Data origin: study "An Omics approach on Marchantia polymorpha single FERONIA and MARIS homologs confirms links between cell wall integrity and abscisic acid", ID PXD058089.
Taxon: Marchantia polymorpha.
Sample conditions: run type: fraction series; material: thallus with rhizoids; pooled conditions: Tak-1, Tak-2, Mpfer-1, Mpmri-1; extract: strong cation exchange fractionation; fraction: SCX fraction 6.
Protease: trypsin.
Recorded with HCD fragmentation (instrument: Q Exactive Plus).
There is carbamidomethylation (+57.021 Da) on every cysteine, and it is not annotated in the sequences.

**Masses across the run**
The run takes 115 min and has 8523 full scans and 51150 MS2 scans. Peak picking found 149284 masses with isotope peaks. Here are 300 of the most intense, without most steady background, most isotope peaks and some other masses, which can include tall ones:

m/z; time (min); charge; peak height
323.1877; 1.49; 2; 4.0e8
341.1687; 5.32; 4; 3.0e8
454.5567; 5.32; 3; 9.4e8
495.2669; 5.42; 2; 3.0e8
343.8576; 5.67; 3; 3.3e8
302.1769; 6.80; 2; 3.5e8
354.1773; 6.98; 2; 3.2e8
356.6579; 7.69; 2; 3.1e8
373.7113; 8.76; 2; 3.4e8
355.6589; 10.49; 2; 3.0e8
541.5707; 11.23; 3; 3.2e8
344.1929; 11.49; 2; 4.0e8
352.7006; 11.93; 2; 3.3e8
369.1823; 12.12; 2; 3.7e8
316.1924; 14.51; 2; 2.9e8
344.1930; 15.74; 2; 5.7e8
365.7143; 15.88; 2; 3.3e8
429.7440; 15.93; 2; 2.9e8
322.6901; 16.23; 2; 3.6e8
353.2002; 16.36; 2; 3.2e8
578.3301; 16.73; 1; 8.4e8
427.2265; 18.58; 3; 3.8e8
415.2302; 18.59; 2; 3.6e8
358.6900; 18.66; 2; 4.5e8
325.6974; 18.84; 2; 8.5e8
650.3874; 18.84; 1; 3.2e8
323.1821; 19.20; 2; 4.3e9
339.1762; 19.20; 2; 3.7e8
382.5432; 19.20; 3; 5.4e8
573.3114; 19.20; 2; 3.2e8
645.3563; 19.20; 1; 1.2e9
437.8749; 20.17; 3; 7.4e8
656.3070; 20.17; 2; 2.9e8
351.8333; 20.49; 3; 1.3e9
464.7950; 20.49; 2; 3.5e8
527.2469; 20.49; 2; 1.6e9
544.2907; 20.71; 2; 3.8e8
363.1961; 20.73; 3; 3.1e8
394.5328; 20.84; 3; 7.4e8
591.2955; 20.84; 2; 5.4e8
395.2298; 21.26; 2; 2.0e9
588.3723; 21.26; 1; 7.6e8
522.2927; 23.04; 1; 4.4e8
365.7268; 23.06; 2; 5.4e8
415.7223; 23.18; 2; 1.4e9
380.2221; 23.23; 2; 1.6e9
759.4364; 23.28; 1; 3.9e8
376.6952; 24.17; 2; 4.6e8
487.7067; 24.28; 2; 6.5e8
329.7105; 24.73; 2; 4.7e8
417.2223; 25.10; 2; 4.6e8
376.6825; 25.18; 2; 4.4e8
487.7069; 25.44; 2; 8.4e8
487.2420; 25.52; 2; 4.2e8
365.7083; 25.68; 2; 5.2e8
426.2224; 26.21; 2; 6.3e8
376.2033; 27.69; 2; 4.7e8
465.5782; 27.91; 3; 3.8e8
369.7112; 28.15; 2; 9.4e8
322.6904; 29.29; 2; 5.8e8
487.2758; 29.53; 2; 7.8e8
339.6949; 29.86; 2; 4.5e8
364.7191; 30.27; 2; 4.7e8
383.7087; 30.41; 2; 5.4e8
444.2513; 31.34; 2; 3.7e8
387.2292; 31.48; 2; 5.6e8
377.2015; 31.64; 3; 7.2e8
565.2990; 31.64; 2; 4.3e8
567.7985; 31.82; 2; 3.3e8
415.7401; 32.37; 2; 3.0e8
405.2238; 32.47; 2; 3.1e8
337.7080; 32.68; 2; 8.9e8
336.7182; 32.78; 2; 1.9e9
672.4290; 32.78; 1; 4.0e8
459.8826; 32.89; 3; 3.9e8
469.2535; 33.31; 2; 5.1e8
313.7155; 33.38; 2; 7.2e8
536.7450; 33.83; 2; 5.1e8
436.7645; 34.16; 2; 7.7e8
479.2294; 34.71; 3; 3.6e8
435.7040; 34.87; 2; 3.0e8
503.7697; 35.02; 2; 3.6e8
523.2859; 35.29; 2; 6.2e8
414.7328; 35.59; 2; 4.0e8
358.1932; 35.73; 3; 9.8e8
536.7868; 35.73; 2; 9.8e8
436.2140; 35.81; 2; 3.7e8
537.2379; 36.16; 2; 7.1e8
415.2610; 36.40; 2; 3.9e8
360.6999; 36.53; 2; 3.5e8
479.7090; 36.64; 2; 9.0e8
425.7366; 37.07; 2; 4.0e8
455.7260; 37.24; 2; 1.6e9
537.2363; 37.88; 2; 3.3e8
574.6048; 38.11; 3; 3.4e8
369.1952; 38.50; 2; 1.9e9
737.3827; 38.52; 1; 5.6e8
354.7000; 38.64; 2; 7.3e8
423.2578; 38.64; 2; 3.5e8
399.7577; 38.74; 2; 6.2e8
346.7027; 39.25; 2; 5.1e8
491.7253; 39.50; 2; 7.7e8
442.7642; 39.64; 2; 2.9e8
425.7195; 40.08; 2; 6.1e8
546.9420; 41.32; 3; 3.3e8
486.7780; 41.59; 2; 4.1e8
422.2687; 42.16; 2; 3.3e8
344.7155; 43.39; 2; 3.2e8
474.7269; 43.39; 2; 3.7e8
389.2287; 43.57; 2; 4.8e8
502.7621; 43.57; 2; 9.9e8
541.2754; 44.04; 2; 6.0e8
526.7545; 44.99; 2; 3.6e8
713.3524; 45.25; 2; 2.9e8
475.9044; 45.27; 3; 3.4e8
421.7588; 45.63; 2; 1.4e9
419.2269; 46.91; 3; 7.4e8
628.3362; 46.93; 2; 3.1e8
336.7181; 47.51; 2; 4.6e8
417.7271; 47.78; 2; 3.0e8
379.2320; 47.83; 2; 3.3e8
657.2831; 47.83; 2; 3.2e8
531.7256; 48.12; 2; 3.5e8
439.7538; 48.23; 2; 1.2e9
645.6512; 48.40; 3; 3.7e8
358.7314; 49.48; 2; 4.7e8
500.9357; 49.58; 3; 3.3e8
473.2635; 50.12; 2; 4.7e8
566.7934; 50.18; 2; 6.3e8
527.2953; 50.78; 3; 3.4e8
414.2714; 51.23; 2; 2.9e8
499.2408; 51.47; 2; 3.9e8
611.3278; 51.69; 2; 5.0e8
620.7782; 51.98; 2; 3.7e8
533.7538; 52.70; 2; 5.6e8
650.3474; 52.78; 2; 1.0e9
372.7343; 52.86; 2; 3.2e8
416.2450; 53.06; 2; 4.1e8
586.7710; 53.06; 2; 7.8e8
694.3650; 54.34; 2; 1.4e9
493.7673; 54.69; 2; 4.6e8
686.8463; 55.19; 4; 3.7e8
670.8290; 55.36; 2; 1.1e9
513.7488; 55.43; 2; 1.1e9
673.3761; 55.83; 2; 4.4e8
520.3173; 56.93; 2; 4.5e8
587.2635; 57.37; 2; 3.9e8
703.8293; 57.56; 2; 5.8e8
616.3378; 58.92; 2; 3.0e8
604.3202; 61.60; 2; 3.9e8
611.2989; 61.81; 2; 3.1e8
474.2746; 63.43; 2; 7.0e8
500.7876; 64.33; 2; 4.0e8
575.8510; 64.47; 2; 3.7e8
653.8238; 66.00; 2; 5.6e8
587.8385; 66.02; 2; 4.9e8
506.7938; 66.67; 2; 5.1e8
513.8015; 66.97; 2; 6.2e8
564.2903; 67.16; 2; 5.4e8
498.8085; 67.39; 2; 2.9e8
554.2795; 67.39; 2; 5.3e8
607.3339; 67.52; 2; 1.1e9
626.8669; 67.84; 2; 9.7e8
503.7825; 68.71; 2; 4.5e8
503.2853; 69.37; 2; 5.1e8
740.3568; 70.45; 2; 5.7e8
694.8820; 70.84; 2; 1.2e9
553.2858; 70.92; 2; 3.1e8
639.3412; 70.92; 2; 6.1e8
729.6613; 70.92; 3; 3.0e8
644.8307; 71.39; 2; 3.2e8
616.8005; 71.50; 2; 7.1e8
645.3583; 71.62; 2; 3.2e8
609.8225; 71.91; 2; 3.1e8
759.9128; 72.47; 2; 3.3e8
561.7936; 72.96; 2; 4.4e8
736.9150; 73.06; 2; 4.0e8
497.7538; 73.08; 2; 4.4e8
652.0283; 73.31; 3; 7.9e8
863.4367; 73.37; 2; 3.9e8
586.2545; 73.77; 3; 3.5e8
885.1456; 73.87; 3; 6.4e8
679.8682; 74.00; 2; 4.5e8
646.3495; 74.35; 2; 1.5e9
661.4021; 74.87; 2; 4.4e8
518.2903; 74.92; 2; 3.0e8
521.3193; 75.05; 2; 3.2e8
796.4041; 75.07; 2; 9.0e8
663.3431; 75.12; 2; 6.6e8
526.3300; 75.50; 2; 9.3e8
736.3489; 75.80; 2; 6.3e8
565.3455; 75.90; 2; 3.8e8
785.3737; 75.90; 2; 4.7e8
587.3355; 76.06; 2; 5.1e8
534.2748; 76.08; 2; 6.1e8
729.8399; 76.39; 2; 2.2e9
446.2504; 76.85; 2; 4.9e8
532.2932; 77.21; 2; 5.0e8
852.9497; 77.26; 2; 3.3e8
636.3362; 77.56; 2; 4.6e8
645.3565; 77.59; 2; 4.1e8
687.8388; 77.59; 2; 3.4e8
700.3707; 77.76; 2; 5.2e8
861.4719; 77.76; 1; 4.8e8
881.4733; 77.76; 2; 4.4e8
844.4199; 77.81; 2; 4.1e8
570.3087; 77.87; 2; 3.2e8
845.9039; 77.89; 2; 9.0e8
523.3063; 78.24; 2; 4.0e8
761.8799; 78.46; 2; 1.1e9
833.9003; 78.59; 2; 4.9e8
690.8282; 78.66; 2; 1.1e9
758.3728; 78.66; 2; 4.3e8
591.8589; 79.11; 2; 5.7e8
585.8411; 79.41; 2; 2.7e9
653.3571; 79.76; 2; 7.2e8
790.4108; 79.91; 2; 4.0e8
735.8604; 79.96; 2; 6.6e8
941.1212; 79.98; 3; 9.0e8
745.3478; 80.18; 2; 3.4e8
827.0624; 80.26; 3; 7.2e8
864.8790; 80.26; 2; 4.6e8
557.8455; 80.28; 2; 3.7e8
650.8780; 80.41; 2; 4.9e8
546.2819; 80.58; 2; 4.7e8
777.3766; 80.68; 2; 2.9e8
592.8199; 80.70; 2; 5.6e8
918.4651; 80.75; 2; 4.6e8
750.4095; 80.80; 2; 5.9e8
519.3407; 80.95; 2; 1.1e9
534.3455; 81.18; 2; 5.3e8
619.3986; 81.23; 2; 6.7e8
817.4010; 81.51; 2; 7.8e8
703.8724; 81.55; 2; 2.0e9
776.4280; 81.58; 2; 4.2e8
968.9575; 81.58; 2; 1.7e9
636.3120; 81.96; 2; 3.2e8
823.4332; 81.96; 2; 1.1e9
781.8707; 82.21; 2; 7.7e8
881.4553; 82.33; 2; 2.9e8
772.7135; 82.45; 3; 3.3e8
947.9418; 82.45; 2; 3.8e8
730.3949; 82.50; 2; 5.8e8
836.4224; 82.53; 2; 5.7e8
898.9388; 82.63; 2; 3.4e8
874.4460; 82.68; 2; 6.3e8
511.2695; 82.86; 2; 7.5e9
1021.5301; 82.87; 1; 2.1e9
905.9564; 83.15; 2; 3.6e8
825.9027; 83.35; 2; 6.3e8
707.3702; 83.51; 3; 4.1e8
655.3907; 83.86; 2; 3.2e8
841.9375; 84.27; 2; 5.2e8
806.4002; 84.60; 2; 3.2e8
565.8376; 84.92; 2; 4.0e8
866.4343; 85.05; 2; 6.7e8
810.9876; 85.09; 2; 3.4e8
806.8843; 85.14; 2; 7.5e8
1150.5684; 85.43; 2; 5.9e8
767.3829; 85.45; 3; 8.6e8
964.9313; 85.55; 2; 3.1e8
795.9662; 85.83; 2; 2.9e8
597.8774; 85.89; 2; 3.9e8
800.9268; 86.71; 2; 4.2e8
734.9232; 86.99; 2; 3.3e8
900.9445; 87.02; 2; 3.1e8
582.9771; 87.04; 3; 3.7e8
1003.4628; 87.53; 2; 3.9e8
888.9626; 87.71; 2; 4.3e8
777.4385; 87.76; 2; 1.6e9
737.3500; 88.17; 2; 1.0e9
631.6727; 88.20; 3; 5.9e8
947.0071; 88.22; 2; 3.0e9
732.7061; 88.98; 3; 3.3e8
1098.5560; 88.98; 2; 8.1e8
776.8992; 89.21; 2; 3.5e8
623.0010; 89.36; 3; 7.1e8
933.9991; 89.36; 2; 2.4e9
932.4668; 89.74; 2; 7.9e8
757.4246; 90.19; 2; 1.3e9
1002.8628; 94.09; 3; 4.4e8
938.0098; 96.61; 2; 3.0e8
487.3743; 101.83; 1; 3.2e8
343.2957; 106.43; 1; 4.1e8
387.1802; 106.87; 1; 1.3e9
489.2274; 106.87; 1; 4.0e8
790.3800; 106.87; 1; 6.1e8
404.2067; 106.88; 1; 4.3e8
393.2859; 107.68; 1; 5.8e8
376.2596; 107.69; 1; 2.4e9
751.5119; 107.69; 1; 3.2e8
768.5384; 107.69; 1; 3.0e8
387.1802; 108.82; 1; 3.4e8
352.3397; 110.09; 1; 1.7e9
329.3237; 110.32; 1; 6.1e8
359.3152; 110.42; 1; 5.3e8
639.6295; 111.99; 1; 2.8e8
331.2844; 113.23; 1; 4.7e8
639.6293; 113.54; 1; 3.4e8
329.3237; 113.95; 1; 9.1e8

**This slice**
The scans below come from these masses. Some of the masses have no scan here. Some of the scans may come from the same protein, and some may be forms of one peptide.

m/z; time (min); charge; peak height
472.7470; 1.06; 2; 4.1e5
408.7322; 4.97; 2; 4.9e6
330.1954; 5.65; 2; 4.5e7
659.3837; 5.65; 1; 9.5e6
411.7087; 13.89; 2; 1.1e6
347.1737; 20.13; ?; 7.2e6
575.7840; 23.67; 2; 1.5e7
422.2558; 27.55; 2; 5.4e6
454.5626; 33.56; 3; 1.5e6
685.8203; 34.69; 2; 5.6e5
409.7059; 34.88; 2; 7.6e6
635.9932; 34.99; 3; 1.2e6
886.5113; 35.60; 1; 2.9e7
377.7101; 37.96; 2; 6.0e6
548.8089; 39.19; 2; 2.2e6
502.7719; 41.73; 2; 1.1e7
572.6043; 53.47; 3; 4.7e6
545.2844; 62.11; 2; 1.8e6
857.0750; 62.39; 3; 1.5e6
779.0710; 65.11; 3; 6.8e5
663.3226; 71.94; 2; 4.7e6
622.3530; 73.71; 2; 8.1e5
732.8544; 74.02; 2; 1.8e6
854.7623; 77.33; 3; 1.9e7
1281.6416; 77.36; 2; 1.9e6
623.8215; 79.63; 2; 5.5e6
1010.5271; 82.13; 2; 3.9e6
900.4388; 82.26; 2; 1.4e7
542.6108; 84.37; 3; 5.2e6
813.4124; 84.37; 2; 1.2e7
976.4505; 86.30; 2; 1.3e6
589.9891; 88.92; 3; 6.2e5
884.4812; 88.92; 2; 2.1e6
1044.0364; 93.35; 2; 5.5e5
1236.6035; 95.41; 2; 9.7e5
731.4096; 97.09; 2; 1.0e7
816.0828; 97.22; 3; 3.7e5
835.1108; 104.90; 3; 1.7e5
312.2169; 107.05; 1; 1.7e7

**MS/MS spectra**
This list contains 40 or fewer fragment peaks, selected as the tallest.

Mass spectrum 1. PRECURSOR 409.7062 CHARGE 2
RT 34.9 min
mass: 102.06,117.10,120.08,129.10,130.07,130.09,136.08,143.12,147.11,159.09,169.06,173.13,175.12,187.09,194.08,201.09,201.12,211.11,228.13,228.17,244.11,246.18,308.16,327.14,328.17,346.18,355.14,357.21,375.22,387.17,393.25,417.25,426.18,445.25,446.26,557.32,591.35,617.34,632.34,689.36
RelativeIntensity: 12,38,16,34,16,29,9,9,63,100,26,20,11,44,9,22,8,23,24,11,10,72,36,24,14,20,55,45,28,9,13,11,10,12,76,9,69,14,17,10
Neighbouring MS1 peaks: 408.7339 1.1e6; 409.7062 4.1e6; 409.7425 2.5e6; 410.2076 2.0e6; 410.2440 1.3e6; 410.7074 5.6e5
Possible sequences:
1) EGWAEVK | 0.99
Explained peaks: 102.06 -> a1, 129.10 -> y1-H2O, 130.09 -> y1-NH3, 147.11 -> y1, 159.09 -> imm(W), 169.06 -> b2-H2O, 201.09 -> AE internal, 228.17 -> y2-H2O, 244.11 -> GW internal, 246.18 -> y2, 308.16 -> y5-NH3++, 355.14 -> b3-H2O, 357.21 -> y3-H2O, 375.22 -> y3, 387.17 -> WAE internal, 426.18 -> b4-H2O, 446.26 -> y4, 632.34 -> y5, 689.36 -> y6

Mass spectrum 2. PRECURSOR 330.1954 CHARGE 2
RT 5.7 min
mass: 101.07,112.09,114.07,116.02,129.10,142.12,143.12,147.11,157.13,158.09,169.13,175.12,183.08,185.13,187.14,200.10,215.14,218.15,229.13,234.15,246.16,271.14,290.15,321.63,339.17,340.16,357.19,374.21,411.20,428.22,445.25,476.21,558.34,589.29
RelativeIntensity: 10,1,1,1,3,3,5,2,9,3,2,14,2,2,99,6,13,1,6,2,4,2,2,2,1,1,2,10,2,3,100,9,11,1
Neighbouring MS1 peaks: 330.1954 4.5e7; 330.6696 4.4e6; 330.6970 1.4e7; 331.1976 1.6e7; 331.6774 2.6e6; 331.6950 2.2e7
Possible sequences:
1) TIAAAGR | 0.90
Explained peaks: 112.09 -> imm(R-NH3), 157.13 -> IA-CO internal, 158.09 -> y1-NH3, 175.12 -> y1, 185.13 -> IA internal, 187.14 -> a2, 200.10 -> AAG internal, 215.14 -> b2, 271.14 -> AAAG internal, 357.19 -> y4-NH3, 374.21 -> y4, 428.22 -> y5-NH3, 445.25 -> y5, 558.34 -> y6

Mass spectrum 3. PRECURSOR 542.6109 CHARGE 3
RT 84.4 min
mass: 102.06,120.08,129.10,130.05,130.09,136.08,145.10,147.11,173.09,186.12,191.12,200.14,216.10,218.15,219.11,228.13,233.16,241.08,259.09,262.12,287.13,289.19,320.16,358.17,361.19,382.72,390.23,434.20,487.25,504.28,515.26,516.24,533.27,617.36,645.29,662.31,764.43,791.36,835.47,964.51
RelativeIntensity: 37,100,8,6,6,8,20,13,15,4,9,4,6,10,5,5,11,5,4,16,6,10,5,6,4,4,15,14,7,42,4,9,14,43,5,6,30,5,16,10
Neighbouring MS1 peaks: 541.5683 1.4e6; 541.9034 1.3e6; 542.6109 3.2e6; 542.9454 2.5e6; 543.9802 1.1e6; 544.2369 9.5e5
Possible sequences:
1) TAFNVEEAFINTAAK | 0.99
Explained peaks: 102.06 -> imm(E), 120.08 -> imm(F), 129.10 -> y1-H2O, 130.09 -> y1-NH3, 145.10 -> y3++, 147.11 -> y1, 173.09 -> b2, 191.12 -> AF-CO internal, 200.14 -> y2-H2O, 216.10 -> NT internal, 218.15 -> y2, 219.11 -> AF internal, 228.13 -> IN internal, 241.08 -> EE-H2O internal, 259.09 -> EE internal, 262.12 -> FN internal, 287.13 -> NTA internal, 289.19 -> y3, 320.16 -> b3, 358.17 -> NTAA internal, 361.19 -> FNV internal, 382.72 -> y7++, 390.23 -> y4, 434.20 -> b4, 487.25 -> y5-NH3, 504.28 -> y5, 515.26 -> b5-H2O, 516.24 -> b5-NH3, 533.27 -> b5, 617.36 -> y6, 645.29 -> b6-NH3, 662.31 -> b6, 764.43 -> y7, 791.36 -> b7, 835.47 -> y8, 964.51 -> y9

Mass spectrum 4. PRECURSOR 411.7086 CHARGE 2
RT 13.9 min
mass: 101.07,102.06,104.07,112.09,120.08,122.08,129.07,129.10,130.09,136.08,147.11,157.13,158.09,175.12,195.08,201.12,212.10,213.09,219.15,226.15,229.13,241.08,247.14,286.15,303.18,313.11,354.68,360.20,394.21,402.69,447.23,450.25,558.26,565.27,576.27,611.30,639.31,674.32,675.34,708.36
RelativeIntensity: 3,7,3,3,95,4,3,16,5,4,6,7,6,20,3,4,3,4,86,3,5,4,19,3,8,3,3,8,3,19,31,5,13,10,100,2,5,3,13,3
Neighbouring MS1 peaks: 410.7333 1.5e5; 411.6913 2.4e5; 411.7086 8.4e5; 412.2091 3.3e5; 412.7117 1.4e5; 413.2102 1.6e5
Possible sequences:
1) FVESGGAR | 0.99
Explained peaks: 101.07 -> GA-CO internal, 102.06 -> imm(E), 112.09 -> imm(R-NH3), 120.08 -> imm(F), 129.07 -> GA internal, 158.09 -> y1-NH3, 175.12 -> y1, 219.15 -> a2, 229.13 -> y2-NH3, 247.14 -> b2, 286.15 -> y3-NH3, 303.18 -> y3, 360.20 -> y4, 447.23 -> y5, 558.26 -> y6-H2O, 576.27 -> y6, 675.34 -> y7

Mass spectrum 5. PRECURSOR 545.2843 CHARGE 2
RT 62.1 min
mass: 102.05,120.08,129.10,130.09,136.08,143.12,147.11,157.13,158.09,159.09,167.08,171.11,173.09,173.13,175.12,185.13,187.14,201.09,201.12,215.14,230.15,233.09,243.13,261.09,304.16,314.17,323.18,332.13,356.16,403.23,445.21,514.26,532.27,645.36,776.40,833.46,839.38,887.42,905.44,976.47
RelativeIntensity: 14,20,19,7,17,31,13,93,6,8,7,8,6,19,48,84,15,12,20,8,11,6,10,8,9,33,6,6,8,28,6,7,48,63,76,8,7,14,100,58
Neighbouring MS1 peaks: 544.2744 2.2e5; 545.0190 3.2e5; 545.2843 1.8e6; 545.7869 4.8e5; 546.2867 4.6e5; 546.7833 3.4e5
Possible sequences:
1) LAEMLEVER | 0.99
Explained peaks: 102.05 -> imm(E), 157.13 -> a2, 158.09 -> y1-NH3, 173.09 -> AE-CO internal, 175.12 -> y1, 185.13 -> b2, 201.09 -> AE internal, 215.14 -> LE-CO internal, 233.09 -> EM-CO internal, 243.13 -> LE internal, 261.09 -> EM internal, 304.16 -> y2, 314.17 -> b3, 323.18 -> y5++, 332.13 -> AEM internal, 403.23 -> y3, 445.21 -> b4, 514.26 -> y4-H2O, 532.27 -> y4, 645.36 -> y5, 776.40 -> y6, 887.42 -> y7-H2O, 905.44 -> y7, 976.47 -> y8

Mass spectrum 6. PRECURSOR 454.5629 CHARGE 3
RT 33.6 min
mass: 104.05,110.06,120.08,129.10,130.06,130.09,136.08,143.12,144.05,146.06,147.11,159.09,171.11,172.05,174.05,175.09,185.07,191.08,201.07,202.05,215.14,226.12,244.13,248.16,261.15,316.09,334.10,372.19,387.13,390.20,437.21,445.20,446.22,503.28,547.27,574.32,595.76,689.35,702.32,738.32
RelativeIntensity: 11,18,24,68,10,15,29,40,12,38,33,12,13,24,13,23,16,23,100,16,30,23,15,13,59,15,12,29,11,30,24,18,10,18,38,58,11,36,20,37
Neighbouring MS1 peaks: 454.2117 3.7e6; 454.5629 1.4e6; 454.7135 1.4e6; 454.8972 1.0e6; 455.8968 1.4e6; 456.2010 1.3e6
Possible sequences:
1) KADGAGMALPSDTK | 0.90
Explained peaks: 104.05 -> imm(M), 129.10 -> y1-H2O, 130.09 -> y1-NH3, 147.11 -> y1, 248.16 -> y2, 372.19 -> b4, 547.27 -> y5, 702.32 -> b8

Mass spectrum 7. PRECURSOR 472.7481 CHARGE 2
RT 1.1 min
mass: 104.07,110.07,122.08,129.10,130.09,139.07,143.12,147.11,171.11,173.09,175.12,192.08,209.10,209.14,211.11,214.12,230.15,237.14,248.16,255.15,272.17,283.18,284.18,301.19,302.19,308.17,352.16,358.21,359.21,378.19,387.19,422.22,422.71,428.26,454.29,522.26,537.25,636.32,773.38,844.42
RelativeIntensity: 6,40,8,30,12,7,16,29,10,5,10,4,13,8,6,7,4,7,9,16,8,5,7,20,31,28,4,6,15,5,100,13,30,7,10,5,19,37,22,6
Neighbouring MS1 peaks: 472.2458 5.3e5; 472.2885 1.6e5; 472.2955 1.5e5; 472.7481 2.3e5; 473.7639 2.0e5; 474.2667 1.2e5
Possible sequences:
1) VAHVDSSTK as its M+1 isotope | 0.99
Explained peaks: 110.07 -> imm(H), 129.10 -> y1-H2O, 130.09 -> y1-NH3, 143.12 -> a2, 147.11 -> y1, 171.11 -> b2, 209.10 -> AH internal, 209.14 -> HV-CO internal, 230.15 -> y2-H2O, 237.14 -> HV internal, 248.16 -> y2, 308.17 -> b3, 352.16 -> HVD internal, 378.19 -> y7-H2O++, 387.19 -> y7++, 422.22 -> y4, 422.71 -> y8++, 522.26 -> b5, 537.25 -> y5, 636.32 -> y6, 773.38 -> y7, 844.42 -> y8

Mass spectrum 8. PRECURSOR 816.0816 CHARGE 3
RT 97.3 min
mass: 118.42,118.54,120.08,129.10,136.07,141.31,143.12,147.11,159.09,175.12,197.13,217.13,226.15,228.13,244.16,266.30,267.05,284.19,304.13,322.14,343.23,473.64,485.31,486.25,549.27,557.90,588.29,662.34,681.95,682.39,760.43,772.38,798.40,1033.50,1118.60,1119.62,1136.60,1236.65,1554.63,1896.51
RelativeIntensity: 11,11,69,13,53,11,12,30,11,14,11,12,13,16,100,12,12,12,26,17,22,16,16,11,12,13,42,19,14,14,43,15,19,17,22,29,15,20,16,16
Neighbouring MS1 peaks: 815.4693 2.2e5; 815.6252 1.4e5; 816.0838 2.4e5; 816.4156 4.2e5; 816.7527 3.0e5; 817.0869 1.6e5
Possible sequences:
1) ASYINLSSNPYTDFIFQAAVPK | 0.90
Explained peaks: 120.08 -> imm(F), 129.10 -> y1-H2O, 136.07 -> imm(Y), 147.11 -> y1, 197.13 -> VP internal, 226.15 -> y2-H2O, 228.13 -> IN internal, 244.16 -> y2, 304.13 -> b3-H2O, 322.14 -> b3, 343.23 -> y3, 485.31 -> y5, 549.27 -> b5, 662.34 -> b6, 760.43 -> y7, 1118.60 -> y10-NH3, 1236.65 -> y11

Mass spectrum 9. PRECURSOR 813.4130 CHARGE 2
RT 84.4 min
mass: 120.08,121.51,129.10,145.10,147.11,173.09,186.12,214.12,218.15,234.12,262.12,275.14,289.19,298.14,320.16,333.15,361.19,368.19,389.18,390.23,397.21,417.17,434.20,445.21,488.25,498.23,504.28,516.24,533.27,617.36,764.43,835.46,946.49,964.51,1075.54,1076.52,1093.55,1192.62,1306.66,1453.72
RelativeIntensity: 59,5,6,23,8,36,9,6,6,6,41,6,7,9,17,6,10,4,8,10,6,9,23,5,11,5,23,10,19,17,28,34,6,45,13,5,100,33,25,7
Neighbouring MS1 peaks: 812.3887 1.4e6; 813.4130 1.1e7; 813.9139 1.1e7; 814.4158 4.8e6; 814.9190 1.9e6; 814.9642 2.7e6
The same neutral mass as scan 3, in a different charge state and at about the same time. Shared peaks include that scan's y2, y3, y4, y5, y6, y7, y8 and y9.
Possible sequences:
1) TAFNVEEAFINTAAK | 0.99
Explained peaks: 120.08 -> imm(F), 129.10 -> y1-H2O, 145.10 -> a2, 147.11 -> y1, 173.09 -> b2, 186.12 -> NV-CO internal, 214.12 -> NV internal, 218.15 -> y2, 234.12 -> FN-CO internal, 262.12 -> FN internal, 289.19 -> y3, 320.16 -> b3, 333.15 -> AFN internal, 361.19 -> FNV internal, 390.23 -> y4, 417.17 -> b4-NH3, 434.20 -> b4, 504.28 -> y5, 516.24 -> b5-NH3, 533.27 -> b5, 617.36 -> y6, 764.43 -> y7, 835.46 -> y8, 946.49 -> y9-H2O, 964.51 -> y9, 1075.54 -> y10-H2O, 1076.52 -> y10-NH3, 1093.55 -> y10, 1192.62 -> y11, 1306.66 -> y12, 1453.72 -> y13

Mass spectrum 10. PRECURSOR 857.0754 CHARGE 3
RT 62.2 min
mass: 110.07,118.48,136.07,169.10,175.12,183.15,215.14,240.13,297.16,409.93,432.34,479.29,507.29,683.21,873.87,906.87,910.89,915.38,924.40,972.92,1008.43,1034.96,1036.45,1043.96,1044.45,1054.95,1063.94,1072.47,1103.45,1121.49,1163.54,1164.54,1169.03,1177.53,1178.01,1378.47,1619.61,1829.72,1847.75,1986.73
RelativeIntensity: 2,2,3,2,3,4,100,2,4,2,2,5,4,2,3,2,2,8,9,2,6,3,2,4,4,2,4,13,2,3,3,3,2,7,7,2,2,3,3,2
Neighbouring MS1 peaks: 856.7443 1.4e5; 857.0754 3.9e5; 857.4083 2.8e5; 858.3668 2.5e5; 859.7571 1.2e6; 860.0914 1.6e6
Possible sequences:
1) AQGNEETSNHGHDLQQTPAAGPLPV as its M+1 isotope | 0.90
Explained peaks: 110.07 -> imm(H), 169.10 -> PA internal, 215.14 -> y2, 240.13 -> PAA internal, 297.16 -> PAAG internal, 507.29 -> PAAGPL internal, 873.87 -> b16++, 915.38 -> b17-H2O++, 924.40 -> b17++, 972.92 -> b18++, 1008.43 -> b19++, 1034.96 -> b20-H2O++, 1043.96 -> b20++, 1063.94 -> b21-NH3++, 1072.47 -> b21++, 1169.03 -> b23-NH3++, 1177.53 -> b23++

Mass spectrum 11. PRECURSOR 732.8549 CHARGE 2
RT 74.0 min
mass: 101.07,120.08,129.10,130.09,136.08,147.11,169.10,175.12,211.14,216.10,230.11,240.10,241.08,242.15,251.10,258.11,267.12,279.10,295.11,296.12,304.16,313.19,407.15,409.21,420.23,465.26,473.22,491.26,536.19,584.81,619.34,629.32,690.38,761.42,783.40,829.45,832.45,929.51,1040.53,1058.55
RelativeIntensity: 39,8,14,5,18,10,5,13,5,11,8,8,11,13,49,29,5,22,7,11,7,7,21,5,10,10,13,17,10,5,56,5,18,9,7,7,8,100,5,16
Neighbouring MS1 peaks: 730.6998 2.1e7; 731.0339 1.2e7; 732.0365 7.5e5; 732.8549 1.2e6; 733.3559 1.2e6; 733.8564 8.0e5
Possible sequences:
1) DYQEPAAAPLFDK | 0.99
Explained peaks: 101.07 -> imm(Q), 120.08 -> imm(F), 129.10 -> y1-H2O, 130.09 -> y1-NH3, 136.08 -> imm(Y), 147.11 -> y1, 169.10 -> PA internal, 211.14 -> PL internal, 230.11 -> QE-CO internal, 240.10 -> QE-H2O internal, 251.10 -> a2, 258.11 -> QE internal, 279.10 -> b2, 407.15 -> b3, 465.26 -> y9++, 536.19 -> b4, 584.81 -> y11-H2O++, 619.34 -> y5, 690.38 -> y6, 761.42 -> y7, 832.45 -> y8, 929.51 -> y9, 1040.53 -> y10-H2O, 1058.55 -> y10

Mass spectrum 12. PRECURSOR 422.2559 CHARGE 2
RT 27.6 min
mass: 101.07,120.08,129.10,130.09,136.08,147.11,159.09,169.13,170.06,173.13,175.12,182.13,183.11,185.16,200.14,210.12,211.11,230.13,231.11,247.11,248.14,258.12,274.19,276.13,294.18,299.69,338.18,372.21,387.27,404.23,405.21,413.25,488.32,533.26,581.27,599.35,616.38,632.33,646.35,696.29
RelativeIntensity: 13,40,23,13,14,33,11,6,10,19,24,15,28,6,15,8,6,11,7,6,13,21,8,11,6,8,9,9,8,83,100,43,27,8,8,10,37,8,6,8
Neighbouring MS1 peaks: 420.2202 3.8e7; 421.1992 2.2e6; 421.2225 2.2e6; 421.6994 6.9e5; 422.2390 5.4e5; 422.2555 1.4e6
Possible sequences:
1) QVQTLVR | 0.99
Explained peaks: 101.07 -> a1, 175.12 -> y1, 200.14 -> a2, 210.12 -> b2-H2O, 211.11 -> b2-NH3, 274.19 -> y2, 299.69 -> y5-H2O++, 338.18 -> b3-H2O, 387.27 -> y3, 413.25 -> p-H2O++, 488.32 -> y4, 599.35 -> y5-NH3, 616.38 -> y5

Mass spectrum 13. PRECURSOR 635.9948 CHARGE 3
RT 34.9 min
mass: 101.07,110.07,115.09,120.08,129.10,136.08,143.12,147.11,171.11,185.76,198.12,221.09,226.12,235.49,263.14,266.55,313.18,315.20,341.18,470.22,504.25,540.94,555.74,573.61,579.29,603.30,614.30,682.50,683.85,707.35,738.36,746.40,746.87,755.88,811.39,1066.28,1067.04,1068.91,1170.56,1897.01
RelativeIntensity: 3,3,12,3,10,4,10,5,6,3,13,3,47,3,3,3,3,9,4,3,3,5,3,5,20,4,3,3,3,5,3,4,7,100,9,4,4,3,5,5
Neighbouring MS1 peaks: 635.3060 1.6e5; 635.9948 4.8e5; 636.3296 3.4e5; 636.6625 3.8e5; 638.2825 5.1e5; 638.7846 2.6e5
Possible sequences:
1) VAPQPSGVEASHSVGSTPAK | 0.90
Explained peaks: 101.07 -> imm(Q), 110.07 -> imm(H), 129.10 -> y1-H2O, 143.12 -> a2, 147.11 -> y1, 171.11 -> b2, 198.12 -> PQ-CO internal, 226.12 -> PQ internal, 315.20 -> y3, 341.18 -> PSGV internal, 470.22 -> PSGVE internal, 579.29 -> y18+++, 707.35 -> y15++, 746.40 -> y8, 746.87 -> y16-H2O++, 755.88 -> y16++, 811.39 -> y17-NH3++, 1170.56 -> y12

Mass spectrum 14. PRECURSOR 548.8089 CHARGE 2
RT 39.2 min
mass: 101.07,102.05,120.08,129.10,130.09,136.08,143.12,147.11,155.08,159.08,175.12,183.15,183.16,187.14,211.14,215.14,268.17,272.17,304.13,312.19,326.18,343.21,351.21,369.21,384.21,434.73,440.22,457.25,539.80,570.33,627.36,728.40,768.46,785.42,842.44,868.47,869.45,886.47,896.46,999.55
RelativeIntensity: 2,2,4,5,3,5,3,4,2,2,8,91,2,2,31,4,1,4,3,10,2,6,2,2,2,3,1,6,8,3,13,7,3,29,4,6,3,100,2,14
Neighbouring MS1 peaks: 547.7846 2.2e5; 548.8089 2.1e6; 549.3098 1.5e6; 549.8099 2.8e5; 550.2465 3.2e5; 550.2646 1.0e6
Possible sequences:
1) PITGTGINPAR | 0.99
Explained peaks: 159.08 -> TG internal, 175.12 -> y1, 183.15 -> a2, 187.14 -> IT-CO internal, 211.14 -> b2, 215.14 -> IT internal, 312.19 -> b3, 326.18 -> y3-NH3, 343.21 -> y3, 351.21 -> b4-H2O, 369.21 -> b4, 384.21 -> y8-H2O++, 434.73 -> y9-H2O++, 440.22 -> y4-NH3, 457.25 -> y4, 539.80 -> p-H2O++, 570.33 -> y5, 627.36 -> y6, 728.40 -> y7, 785.42 -> y8, 868.47 -> y9-H2O, 869.45 -> y9-NH3, 886.47 -> y9, 999.55 -> y10

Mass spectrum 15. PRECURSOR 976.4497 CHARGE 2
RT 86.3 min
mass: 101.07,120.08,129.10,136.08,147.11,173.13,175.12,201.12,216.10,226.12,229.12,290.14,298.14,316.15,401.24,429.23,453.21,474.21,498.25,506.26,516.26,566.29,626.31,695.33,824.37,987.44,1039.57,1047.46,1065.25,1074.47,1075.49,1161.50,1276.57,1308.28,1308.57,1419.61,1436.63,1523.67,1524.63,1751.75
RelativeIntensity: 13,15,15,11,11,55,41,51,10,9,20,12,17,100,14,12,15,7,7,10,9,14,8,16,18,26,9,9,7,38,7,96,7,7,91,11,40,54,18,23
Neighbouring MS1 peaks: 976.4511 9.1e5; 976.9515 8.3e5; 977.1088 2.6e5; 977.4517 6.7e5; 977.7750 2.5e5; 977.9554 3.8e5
Possible sequences:
1) TVDLSQFSSYEELYDR | 0.99
Explained peaks: 101.07 -> imm(Q), 120.08 -> imm(F), 136.08 -> imm(Y), 173.13 -> a2, 175.12 -> y1, 201.12 -> b2, 216.10 -> SQ internal, 229.12 -> DL internal, 290.14 -> y2, 298.14 -> b3-H2O, 316.15 -> b3, 401.24 -> a4, 429.23 -> b4, 453.21 -> y3, 498.25 -> b5-H2O, 516.26 -> b5, 566.29 -> y4, 626.31 -> b6-H2O, 695.33 -> y5, 824.37 -> y6, 987.44 -> y7, 1074.47 -> y8, 1161.50 -> y9, 1308.57 -> y10, 1419.61 -> y11-NH3, 1436.63 -> y11, 1523.67 -> y12, 1751.75 -> y14

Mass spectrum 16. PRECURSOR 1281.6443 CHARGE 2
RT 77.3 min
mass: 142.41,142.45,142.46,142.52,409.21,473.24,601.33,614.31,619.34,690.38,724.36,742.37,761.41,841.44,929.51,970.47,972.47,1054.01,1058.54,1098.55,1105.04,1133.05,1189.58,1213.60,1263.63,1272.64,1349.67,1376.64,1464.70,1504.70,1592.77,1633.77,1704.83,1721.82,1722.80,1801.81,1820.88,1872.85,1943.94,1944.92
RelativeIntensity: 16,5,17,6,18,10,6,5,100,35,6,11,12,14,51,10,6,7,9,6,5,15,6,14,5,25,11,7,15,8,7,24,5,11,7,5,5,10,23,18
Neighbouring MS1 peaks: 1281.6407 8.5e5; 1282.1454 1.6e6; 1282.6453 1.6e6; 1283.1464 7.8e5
Compared with scan 11, the neutral mass is about 1097.58 Da heavier. Shared peaks include that scan's y5, y6, y7, y9 and y10. Moved by the same mass: scan 11's b3 to 1504.70 (b14 here), b4 to 1633.77 (b15 here).
Possible sequences:
1) SPLGTSAQVEKDYQEPAAAPLFDK | 0.99
Explained peaks: 409.21 -> y3, 473.24 -> PLFD internal, 601.33 -> y5-H2O, 614.31 -> b7, 619.34 -> y5, 690.38 -> y6, 724.36 -> b8-H2O, 742.37 -> b8, 761.41 -> y7, 841.44 -> b9, 929.51 -> y9, 970.47 -> b10, 972.47 -> b19++, 1054.01 -> y19++, 1058.54 -> y10, 1133.05 -> y21++, 1189.58 -> y22++, 1213.60 -> b12, 1272.64 -> p-H2O++, 1349.67 -> y12, 1464.70 -> y13, 1504.70 -> b14, 1592.77 -> y14, 1633.77 -> b15, 1704.83 -> y15-NH3, 1721.82 -> y15, 1820.88 -> y16, 1943.94 -> b19

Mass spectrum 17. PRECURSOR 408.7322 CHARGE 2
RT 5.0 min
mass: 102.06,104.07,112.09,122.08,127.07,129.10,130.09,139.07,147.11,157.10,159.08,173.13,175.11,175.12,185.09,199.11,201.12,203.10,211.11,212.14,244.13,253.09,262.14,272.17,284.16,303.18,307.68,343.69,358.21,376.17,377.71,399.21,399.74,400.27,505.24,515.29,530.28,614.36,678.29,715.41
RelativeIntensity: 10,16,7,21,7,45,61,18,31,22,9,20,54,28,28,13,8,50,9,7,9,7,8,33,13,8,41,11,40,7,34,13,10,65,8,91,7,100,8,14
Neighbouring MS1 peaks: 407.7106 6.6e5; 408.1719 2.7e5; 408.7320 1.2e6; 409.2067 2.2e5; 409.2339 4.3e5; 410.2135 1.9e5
Possible sequences:
1) TTVDKPR | 0.99
Explained peaks: 112.09 -> imm(R-NH3), 173.13 -> TV-CO internal, 175.11 -> a2, 175.12 -> y1, 185.09 -> b2-H2O, 201.12 -> TV internal, 203.10 -> b2, 244.13 -> DK internal, 272.17 -> y2, 284.16 -> b3-H2O, 307.68 -> y5++, 358.21 -> y6++, 400.27 -> y3, 515.29 -> y4, 614.36 -> y5, 715.41 -> y6

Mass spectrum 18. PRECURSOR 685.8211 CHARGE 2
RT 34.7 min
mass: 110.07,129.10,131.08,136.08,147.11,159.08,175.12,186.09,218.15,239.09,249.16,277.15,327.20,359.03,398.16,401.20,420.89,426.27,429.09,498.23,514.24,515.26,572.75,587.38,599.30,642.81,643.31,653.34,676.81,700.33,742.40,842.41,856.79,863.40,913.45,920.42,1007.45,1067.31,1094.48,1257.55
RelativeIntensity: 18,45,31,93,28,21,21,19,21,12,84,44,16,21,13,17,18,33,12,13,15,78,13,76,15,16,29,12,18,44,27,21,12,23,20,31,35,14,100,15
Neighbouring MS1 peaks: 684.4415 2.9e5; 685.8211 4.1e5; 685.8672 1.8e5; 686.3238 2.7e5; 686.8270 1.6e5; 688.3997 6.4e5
Possible sequences:
1) LYSSGYGQPENR | 0.99
Explained peaks: 136.08 -> imm(Y), 175.12 -> y1, 186.09 -> GQ internal, 249.16 -> a2, 277.15 -> b2, 498.23 -> y4-NH3, 515.26 -> y4, 643.31 -> y5, 676.81 -> p-H2O++, 700.33 -> y6, 863.40 -> y7, 920.42 -> y8, 1007.45 -> y9, 1094.48 -> y10, 1257.55 -> y11

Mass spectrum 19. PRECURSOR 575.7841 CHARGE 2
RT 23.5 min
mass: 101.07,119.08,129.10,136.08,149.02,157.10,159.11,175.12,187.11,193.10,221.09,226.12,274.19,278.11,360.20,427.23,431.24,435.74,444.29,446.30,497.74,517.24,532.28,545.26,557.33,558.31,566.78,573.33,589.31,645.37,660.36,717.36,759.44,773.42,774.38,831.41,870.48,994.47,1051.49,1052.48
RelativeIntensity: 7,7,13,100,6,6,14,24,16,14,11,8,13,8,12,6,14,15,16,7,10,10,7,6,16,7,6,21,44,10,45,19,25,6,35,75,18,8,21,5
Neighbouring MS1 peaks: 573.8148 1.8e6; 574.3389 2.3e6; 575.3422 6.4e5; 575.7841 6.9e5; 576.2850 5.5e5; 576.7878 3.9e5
Possible sequences:
1) VGYGGGAGTAGAGR | 0.99
Explained peaks: 129.10 -> a2, 136.08 -> imm(Y), 157.10 -> b2, 175.12 -> y1, 193.10 -> GY-CO internal, 221.09 -> GY internal, 278.11 -> GYG internal, 360.20 -> y4, 431.24 -> y5, 497.74 -> y12++, 517.24 -> y13-H2O++, 532.28 -> y6, 566.78 -> p-H2O++, 589.31 -> y7, 717.36 -> y9, 774.38 -> y10, 831.41 -> y11, 994.47 -> y12, 1051.49 -> y13

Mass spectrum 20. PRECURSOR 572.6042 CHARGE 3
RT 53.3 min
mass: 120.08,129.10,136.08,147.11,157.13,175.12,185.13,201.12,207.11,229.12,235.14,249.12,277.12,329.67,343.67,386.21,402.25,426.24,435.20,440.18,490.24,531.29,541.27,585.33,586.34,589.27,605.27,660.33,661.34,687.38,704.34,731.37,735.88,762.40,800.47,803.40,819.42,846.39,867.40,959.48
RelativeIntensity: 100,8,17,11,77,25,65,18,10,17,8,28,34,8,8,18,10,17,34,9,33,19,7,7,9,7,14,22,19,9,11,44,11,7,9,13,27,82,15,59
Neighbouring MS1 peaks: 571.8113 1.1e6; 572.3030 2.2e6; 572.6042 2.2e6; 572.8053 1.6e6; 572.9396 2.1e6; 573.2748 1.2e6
Possible sequences:
1) FSERS(+79.97)PLGTSAQVEK | 0.70
2) FS(+79.97)ERSPLGTSAQVEK | 0.20
Positional isomers that this scan does not fully resolve.
Explained peaks, taking the likeliest candidate: 120.08 -> imm(F), 129.10 -> y1-H2O, 147.11 -> y1, 207.11 -> a2, 343.67 -> b6-H3PO4++, 589.27 -> b5-H3PO4, 661.34 -> y6, 735.88 -> y14-H3PO4++, 762.40 -> y7, 819.42 -> y8

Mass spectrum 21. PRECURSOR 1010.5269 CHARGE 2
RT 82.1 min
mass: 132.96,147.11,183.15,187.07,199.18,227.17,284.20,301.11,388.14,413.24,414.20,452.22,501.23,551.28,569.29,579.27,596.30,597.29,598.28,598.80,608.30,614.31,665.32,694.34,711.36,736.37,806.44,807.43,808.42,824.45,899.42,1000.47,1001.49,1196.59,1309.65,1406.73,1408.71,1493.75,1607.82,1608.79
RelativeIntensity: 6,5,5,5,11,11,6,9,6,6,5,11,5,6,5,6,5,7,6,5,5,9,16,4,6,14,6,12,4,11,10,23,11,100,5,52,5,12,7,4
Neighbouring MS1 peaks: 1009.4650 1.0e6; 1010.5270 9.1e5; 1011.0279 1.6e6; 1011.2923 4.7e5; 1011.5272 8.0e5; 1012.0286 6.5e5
Possible sequences:
1) LLGENSPIPVTYAGGVSSMK | 0.99
Explained peaks: 147.11 -> y1, 187.07 -> GE internal, 199.18 -> a2, 227.17 -> b2, 284.20 -> b3, 301.11 -> GEN internal, 388.14 -> GENS internal, 413.24 -> b4, 414.20 -> LGEN internal, 452.22 -> y4, 551.28 -> y5, 596.30 -> b6-H2O, 597.29 -> b6-NH3, 598.80 -> y12++, 608.30 -> y6, 614.31 -> b6, 665.32 -> y7, 694.34 -> b7-NH3, 711.36 -> b7, 736.37 -> y8, 806.44 -> b8-H2O, 807.43 -> b8-NH3, 824.45 -> b8, 899.42 -> y9, 1000.47 -> y10, 1196.59 -> y12, 1406.73 -> y14, 1493.75 -> y15, 1607.82 -> y16

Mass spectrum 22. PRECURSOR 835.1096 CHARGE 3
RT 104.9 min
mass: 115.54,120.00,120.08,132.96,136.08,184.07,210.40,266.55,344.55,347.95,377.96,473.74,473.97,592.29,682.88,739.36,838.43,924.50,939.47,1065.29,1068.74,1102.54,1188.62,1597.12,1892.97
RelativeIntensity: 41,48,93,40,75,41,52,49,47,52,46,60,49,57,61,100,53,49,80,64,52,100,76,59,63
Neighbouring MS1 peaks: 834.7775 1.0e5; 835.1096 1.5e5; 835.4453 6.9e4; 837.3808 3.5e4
Possible sequences:
1) GSGLGAEIVGTFVLVYTVFSATDAK as its M+1 isotope | 0.90
Explained peaks: 120.08 -> imm(F), 136.08 -> imm(Y), 184.07 -> b3-H2O, 592.29 -> y6, 739.36 -> y7, 838.43 -> y8, 939.47 -> y9, 1102.54 -> y10, 1188.62 -> b13

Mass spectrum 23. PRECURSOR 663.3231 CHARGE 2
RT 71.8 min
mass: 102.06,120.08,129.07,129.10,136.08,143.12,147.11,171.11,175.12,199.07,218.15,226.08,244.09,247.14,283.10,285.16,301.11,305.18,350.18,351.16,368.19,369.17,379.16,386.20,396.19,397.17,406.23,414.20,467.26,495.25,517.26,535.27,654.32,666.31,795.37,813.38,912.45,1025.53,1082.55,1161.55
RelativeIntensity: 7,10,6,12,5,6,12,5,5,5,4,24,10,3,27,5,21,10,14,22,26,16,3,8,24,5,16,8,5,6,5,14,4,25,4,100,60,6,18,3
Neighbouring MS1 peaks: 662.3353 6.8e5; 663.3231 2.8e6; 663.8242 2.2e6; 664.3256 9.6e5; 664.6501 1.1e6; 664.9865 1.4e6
Possible sequences:
1) ENGLVFMETSAK | 0.99
Explained peaks: 102.06 -> a1, 120.08 -> imm(F), 129.10 -> y1-H2O, 143.12 -> GL-CO internal, 147.11 -> y1, 171.11 -> GL internal, 218.15 -> y2, 226.08 -> b2-H2O, 244.09 -> b2, 247.14 -> VF internal, 283.10 -> b3-H2O, 285.16 -> NGL internal, 301.11 -> b3, 305.18 -> y3, 386.20 -> a4, 396.19 -> b4-H2O, 397.17 -> b4-NH3, 406.23 -> y4, 414.20 -> b4, 495.25 -> b5-H2O, 517.26 -> y5-H2O, 535.27 -> y5, 654.32 -> p-H2O++, 666.31 -> y6, 795.37 -> y7-H2O, 813.38 -> y7, 912.45 -> y8, 1025.53 -> y9, 1082.55 -> y10

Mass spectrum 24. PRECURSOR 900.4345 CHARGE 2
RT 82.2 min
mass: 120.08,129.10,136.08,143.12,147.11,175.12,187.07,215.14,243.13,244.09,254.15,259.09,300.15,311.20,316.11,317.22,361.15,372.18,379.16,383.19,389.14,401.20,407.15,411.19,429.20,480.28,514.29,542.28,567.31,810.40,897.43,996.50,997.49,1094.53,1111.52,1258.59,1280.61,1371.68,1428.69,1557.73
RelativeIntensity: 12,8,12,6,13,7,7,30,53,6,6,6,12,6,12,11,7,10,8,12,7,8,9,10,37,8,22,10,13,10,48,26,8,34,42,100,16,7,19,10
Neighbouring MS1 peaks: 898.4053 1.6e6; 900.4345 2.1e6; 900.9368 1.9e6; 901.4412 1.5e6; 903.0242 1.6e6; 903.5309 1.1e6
Possible sequences:
1) IEEGIFDVSNESYGIK | 0.99
Explained peaks: 120.08 -> imm(F), 129.10 -> y1-H2O, 136.08 -> imm(Y), 147.11 -> y1, 187.07 -> EG internal, 215.14 -> a2, 243.13 -> b2, 244.09 -> NE internal, 259.09 -> EE internal, 300.15 -> EGI internal, 316.11 -> EEG internal, 317.22 -> y3, 372.18 -> b3, 401.20 -> a4, 411.19 -> b4-H2O, 429.20 -> b4, 480.28 -> y4, 514.29 -> a5, 542.28 -> b5, 567.31 -> y5, 810.40 -> y7, 897.43 -> y8, 996.50 -> y9, 1111.52 -> y10, 1258.59 -> y11, 1371.68 -> y12, 1428.69 -> y13, 1557.73 -> y14

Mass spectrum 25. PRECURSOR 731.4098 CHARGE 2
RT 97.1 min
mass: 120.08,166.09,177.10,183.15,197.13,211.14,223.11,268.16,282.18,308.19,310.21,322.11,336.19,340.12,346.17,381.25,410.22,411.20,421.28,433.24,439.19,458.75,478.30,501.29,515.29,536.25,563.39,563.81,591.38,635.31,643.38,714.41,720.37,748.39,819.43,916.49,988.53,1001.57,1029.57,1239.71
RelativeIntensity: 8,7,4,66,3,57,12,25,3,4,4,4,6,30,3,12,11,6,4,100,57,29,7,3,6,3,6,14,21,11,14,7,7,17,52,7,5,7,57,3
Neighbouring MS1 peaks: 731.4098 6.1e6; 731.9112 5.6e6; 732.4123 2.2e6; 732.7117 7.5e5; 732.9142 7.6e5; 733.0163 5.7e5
Possible sequences:
1) DSHVPVLAPLPIGF | 0.99
Explained peaks: 120.08 -> imm(F), 166.09 -> y1, 183.15 -> PL-CO internal, 197.13 -> VP internal, 211.14 -> PL internal, 223.11 -> y2, 268.16 -> PIG internal, 282.18 -> LAP internal, 308.19 -> PLP internal, 310.21 -> PVL internal, 322.11 -> b3-H2O, 336.19 -> y3, 340.12 -> b3, 381.25 -> PVLA internal, 410.22 -> b8++, 411.20 -> a4, 421.28 -> PLPI internal, 433.24 -> y4, 439.19 -> b4, 458.75 -> b9++, 478.30 -> PVLAP internal, 515.29 -> b10++, 536.25 -> b5, 563.81 -> b11++, 591.38 -> PVLAPL internal, 635.31 -> b6, 643.38 -> y6, 714.41 -> y7, 748.39 -> b7, 819.43 -> b8, 916.49 -> b9, 1001.57 -> a10, 1029.57 -> b10

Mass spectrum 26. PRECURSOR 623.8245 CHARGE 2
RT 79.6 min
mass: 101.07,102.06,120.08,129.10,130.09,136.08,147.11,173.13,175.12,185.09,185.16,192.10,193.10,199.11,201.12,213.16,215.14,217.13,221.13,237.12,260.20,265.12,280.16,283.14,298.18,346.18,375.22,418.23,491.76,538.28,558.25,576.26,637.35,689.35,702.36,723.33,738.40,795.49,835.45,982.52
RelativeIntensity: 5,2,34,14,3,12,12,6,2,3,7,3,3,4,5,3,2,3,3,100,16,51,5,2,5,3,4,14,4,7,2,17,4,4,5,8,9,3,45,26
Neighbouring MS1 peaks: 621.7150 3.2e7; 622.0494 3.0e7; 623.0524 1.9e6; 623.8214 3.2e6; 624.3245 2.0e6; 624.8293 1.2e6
Possible sequences:
1) TYFPTVYDIK | 0.99
Explained peaks: 120.08 -> imm(F), 129.10 -> y1-H2O, 130.09 -> y1-NH3, 136.08 -> imm(Y), 147.11 -> y1, 173.13 -> TV-CO internal, 199.11 -> PT internal, 201.12 -> TV internal, 237.12 -> a2, 260.20 -> y2, 265.12 -> b2, 280.16 -> PTV-H2O internal, 298.18 -> PTV internal, 375.22 -> y3, 418.23 -> y7++, 491.76 -> y8++, 538.28 -> y4, 576.26 -> PTVYD internal, 637.35 -> y5, 689.35 -> PTVYDI internal, 738.40 -> y6, 835.45 -> y7, 982.52 -> y8

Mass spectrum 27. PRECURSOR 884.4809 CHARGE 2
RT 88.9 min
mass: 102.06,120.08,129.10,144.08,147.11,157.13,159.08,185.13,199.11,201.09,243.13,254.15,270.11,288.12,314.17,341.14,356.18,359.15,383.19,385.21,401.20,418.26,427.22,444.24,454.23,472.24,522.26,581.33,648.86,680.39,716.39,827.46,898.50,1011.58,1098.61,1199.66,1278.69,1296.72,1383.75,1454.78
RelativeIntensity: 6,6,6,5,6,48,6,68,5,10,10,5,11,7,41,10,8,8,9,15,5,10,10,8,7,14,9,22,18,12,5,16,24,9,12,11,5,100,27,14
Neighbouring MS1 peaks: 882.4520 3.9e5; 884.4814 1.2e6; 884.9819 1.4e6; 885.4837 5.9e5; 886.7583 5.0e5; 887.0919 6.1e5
Possible sequences:
1) ALEASPTSLAFVYGTLK | 0.99
Explained peaks: 102.06 -> imm(E), 120.08 -> imm(F), 129.10 -> y1-H2O, 147.11 -> y1, 157.13 -> a2, 159.08 -> AS internal, 185.13 -> b2, 199.11 -> PT internal, 201.09 -> EA internal, 243.13 -> LE internal, 270.11 -> EAS-H2O internal, 288.12 -> EAS internal, 314.17 -> b3, 385.21 -> b4, 401.20 -> LEAS internal, 418.26 -> y4, 444.24 -> a5, 454.23 -> b5-H2O, 472.24 -> b5, 581.33 -> y5, 648.86 -> y12++, 680.39 -> y6, 827.46 -> y7, 898.50 -> y8, 1011.58 -> y9, 1098.61 -> y10, 1199.66 -> y11, 1278.69 -> y12-H2O, 1296.72 -> y12, 1383.75 -> y13, 1454.78 -> y14

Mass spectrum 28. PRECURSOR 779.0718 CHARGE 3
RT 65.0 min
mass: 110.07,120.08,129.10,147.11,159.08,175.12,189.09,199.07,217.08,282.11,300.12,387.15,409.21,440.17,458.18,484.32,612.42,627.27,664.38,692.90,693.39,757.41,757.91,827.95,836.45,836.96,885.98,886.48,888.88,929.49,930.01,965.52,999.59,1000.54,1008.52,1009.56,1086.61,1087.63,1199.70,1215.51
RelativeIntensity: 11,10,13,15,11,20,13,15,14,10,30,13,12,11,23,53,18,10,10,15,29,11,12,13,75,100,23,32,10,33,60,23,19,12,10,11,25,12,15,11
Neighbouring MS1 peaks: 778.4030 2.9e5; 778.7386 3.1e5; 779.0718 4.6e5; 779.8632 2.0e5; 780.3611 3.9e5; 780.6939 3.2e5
Possible sequences:
1) DTTSASVGTEGGALSSSNVKPVLR as its M+2 isotope | 0.99
Explained peaks: 159.08 -> SA internal, 175.12 -> y1, 189.09 -> a2, 199.07 -> b2-H2O, 217.08 -> b2, 300.12 -> b3-H2O, 387.15 -> b4-H2O, 458.18 -> b5-H2O, 484.32 -> y4, 612.42 -> y5, 664.38 -> y13++, 692.90 -> y14++, 757.41 -> y15++, 757.91 -> y15++ isotope, 836.45 -> y17++, 836.96 -> y17++ isotope, 885.98 -> y18++, 886.48 -> y18++ isotope, 929.49 -> y19++, 999.59 -> y9, 1008.52 -> y21++, 1086.61 -> y10, 1199.70 -> y11

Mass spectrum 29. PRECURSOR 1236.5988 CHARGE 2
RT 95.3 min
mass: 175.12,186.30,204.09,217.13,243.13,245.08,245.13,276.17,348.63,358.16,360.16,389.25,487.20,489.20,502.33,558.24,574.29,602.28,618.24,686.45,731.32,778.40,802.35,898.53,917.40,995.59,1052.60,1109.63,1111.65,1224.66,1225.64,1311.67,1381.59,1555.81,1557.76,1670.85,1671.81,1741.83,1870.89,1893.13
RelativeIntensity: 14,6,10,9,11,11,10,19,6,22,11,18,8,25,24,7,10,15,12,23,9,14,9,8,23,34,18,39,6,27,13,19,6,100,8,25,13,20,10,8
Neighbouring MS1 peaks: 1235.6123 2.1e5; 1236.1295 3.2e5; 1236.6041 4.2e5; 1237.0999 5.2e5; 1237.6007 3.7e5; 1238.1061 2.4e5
Possible sequences: no confident match

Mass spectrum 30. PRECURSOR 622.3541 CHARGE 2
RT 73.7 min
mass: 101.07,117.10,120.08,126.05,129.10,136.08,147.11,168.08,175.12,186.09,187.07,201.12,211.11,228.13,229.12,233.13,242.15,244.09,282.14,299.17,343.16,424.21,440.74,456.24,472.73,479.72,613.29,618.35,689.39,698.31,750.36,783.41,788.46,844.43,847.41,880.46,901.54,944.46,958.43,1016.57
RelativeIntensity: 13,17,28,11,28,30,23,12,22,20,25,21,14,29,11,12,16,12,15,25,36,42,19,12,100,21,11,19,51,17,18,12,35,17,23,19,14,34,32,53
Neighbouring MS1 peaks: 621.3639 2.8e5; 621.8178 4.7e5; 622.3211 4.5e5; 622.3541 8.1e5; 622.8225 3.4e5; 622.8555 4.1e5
Possible sequences:
1) VQDLVASIGSVR | 0.99
Explained peaks: 101.07 -> imm(Q), 175.12 -> y1, 211.11 -> b2-NH3, 228.13 -> b2, 343.16 -> b3, 456.24 -> b4, 618.35 -> y6, 689.39 -> y7, 788.46 -> y8, 901.54 -> y9, 1016.57 -> y10

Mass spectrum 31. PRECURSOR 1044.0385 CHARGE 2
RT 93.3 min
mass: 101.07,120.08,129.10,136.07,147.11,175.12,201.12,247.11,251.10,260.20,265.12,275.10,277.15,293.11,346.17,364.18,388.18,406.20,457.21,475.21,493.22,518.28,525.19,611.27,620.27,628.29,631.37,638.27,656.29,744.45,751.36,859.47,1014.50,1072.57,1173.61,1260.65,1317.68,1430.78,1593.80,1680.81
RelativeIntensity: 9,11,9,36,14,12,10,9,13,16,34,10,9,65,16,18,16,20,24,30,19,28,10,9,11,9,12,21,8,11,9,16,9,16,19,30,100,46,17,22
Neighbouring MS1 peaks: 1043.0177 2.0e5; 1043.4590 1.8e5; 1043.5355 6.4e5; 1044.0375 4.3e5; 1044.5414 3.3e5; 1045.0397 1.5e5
Possible sequences: unidentified

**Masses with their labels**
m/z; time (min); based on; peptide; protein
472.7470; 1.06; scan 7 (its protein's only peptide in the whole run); VAHVDSSTK as its M+1 isotope; Gamma-glutamylcyclotransferase family protein (A0A176VKF1) (rests on one peptide)
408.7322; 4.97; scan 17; TTVDKPR; SUI1 domain-containing protein (A0A2R6WVD0)
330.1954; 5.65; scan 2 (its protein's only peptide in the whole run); TIAAAGR; Calmodulin-lysine N-methyltransferase (A0A176WU23) (rests on one peptide)
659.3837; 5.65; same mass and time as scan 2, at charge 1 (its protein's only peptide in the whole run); TIAAAGR; Calmodulin-lysine N-methyltransferase (A0A176WU23) (rests on one peptide)
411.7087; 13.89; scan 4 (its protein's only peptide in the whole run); FVESGGAR; folate gamma-glutamyl hydrolase (A0AAF6BHY4) (rests on one peptide)
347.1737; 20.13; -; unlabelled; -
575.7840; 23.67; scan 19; VGYGGGAGTAGAGR; Rab2/RabB-family small GTPase (A0AAF6BSQ5)
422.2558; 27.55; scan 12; QVQTLVR; AP-1 complex subunit gamma (A0A2R6W898)
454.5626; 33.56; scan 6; KADGAGMALPSDTK; AP-1 complex subunit gamma (A0A2R6W898)
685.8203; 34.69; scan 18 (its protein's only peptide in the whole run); LYSSGYGQPENR; Xyloglucan endotransglucosylase/hydrolase (A0A176VKB5) (rests on one peptide)
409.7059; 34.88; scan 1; EGWAEVK; SUI1 domain-containing protein (A0A2R6WVD0)
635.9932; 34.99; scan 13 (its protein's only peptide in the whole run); VAPQPSGVEASHSVGSTPAK; RING-type E3 ubiquitin transferase (A0AAF6BAR0) (rests on one peptide)
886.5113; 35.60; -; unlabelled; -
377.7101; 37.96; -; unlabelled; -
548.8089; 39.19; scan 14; PITGTGINPAR; Uncharacterized protein (A0A176W9S1)
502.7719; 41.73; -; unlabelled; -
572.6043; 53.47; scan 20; FSERS(+79.97)PLGTSAQVEK (site uncertain); Uncharacterized protein (A0A176W9S1)
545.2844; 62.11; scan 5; LAEMLEVER; poly(A)-specific ribonuclease (A0A176VH30)
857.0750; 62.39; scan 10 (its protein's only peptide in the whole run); AQGNEETSNHGHDLQQTPAAGPLPV as its M+1 isotope; RING-type E3 ubiquitin transferase (A0AAF6BAR0) (rests on one peptide)
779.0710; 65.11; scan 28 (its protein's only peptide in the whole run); DTTSASVGTEGGALSSSNVKPVLR as its M+2 isotope; HTH OST-type domain-containing protein (A0A176VIK3) (rests on one peptide)
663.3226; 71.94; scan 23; ENGLVFMETSAK; Rab2/RabB-family small GTPase (A0AAF6BSQ5)
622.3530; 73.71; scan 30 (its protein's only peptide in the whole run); VQDLVASIGSVR; HTH OST-type domain-containing protein (A0A176VIK3) (rests on one peptide)
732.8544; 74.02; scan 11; DYQEPAAAPLFDK; Uncharacterized protein (A0A176W9S1)
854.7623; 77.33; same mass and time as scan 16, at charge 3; SPLGTSAQVEKDYQEPAAAPLFDK; Uncharacterized protein (A0A176W9S1)
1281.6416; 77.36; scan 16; SPLGTSAQVEKDYQEPAAAPLFDK; Uncharacterized protein (A0A176W9S1)
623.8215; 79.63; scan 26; TYFPTVYDIK; poly(A)-specific ribonuclease (A0A176VH30)
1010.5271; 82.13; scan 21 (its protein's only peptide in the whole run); LLGENSPIPVTYAGGVSSMK; 1-(5-phosphoribosyl)-5-[(5-phosphoribosylamino)methylideneamino] imidazole-4-carboxamide isomerase HISN3, chloroplastic (A0A176WGB4) (rests on one peptide)
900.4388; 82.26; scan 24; IEEGIFDVSNESYGIK; Rab2/RabB-family small GTPase (A0AAF6BSQ5)
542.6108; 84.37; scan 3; TAFNVEEAFINTAAK; Rab2/RabB-family small GTPase (A0AAF6BSQ5)
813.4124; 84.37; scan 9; TAFNVEEAFINTAAK; Rab2/RabB-family small GTPase (A0AAF6BSQ5)
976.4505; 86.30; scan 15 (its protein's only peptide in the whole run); TVDLSQFSSYEELYDR; PB1 domain-containing protein (A0A176VRC7) (rests on one peptide)
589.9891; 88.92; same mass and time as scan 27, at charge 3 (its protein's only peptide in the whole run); ALEASPTSLAFVYGTLK; Gamma-glutamylcyclotransferase family protein (A0A176VKF1) (rests on one peptide)
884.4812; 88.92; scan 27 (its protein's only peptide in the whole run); ALEASPTSLAFVYGTLK; Gamma-glutamylcyclotransferase family protein (A0A176VKF1) (rests on one peptide)
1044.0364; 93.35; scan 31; unlabelled; -
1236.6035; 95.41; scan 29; unlabelled; -
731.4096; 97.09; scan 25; DSHVPVLAPLPIGF; Uncharacterized protein (A0A176W9S1)
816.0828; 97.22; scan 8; ASYINLSSNPYTDFIFQAAVPK; AP-1 complex subunit gamma (A0A2R6W898)
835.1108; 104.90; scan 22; GSGLGAEIVGTFVLVYTVFSATDAK as its M+1 isotope; Uncharacterized protein (A0A176W9S1)
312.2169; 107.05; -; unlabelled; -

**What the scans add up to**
- Scans 1 and 17: 2 peptides of SUI1 domain-containing protein (MARPO_0055s0060, A0A2R6WVD0). These scans cover residues 57-63 and 67-73 of its 177 residues.
- Scans 3, 9, 19, 23 and 24: 4 peptides of Rab2/RabB-family small GTPase (Mp_6g16450, A0AAF6BSQ5). These scans cover residues 140-166 and 171-200 of its 213 residues.
- Scans 5 and 26: 2 peptides of poly(A)-specific ribonuclease (AXG93_1847s1350, A0A176VH30). These scans cover residues 192-201 and 217-225 of its 360 residues.
- Scans 6, 8 and 12: 3 peptides of AP-1 complex subunit gamma (MARPO_0130s0022, A0A2R6W898). These scans cover residues 213-219, 596-609 and 824-845 of its 911 residues.
- Scans 7 and 27: 2 peptides of Gamma-glutamylcyclotransferase family protein (AXG93_4905s1250, A0A176VKF1). These scans cover residues 38-46 and 57-73 of its 279 residues.
- Scans 10 and 13: 2 peptides of RING-type E3 ubiquitin transferase (Mp_4g17090, A0AAF6BAR0). These scans cover residues 397-441 of its 441 residues.
- Scans 11, 14, 16, 20, 22 and 25: 6 peptides of Uncharacterized protein (AXG93_3102s1480, A0A176W9S1). These scans cover residues 15-42, 174-198, 203-216 and 227-237 of its 285 residues.
- Scans 28 and 30: 2 peptides of HTH OST-type domain-containing protein (AXG93_3802s1050, A0A176VIK3). These scans cover residues 372-395 and 1155-1166 of its 1735 residues.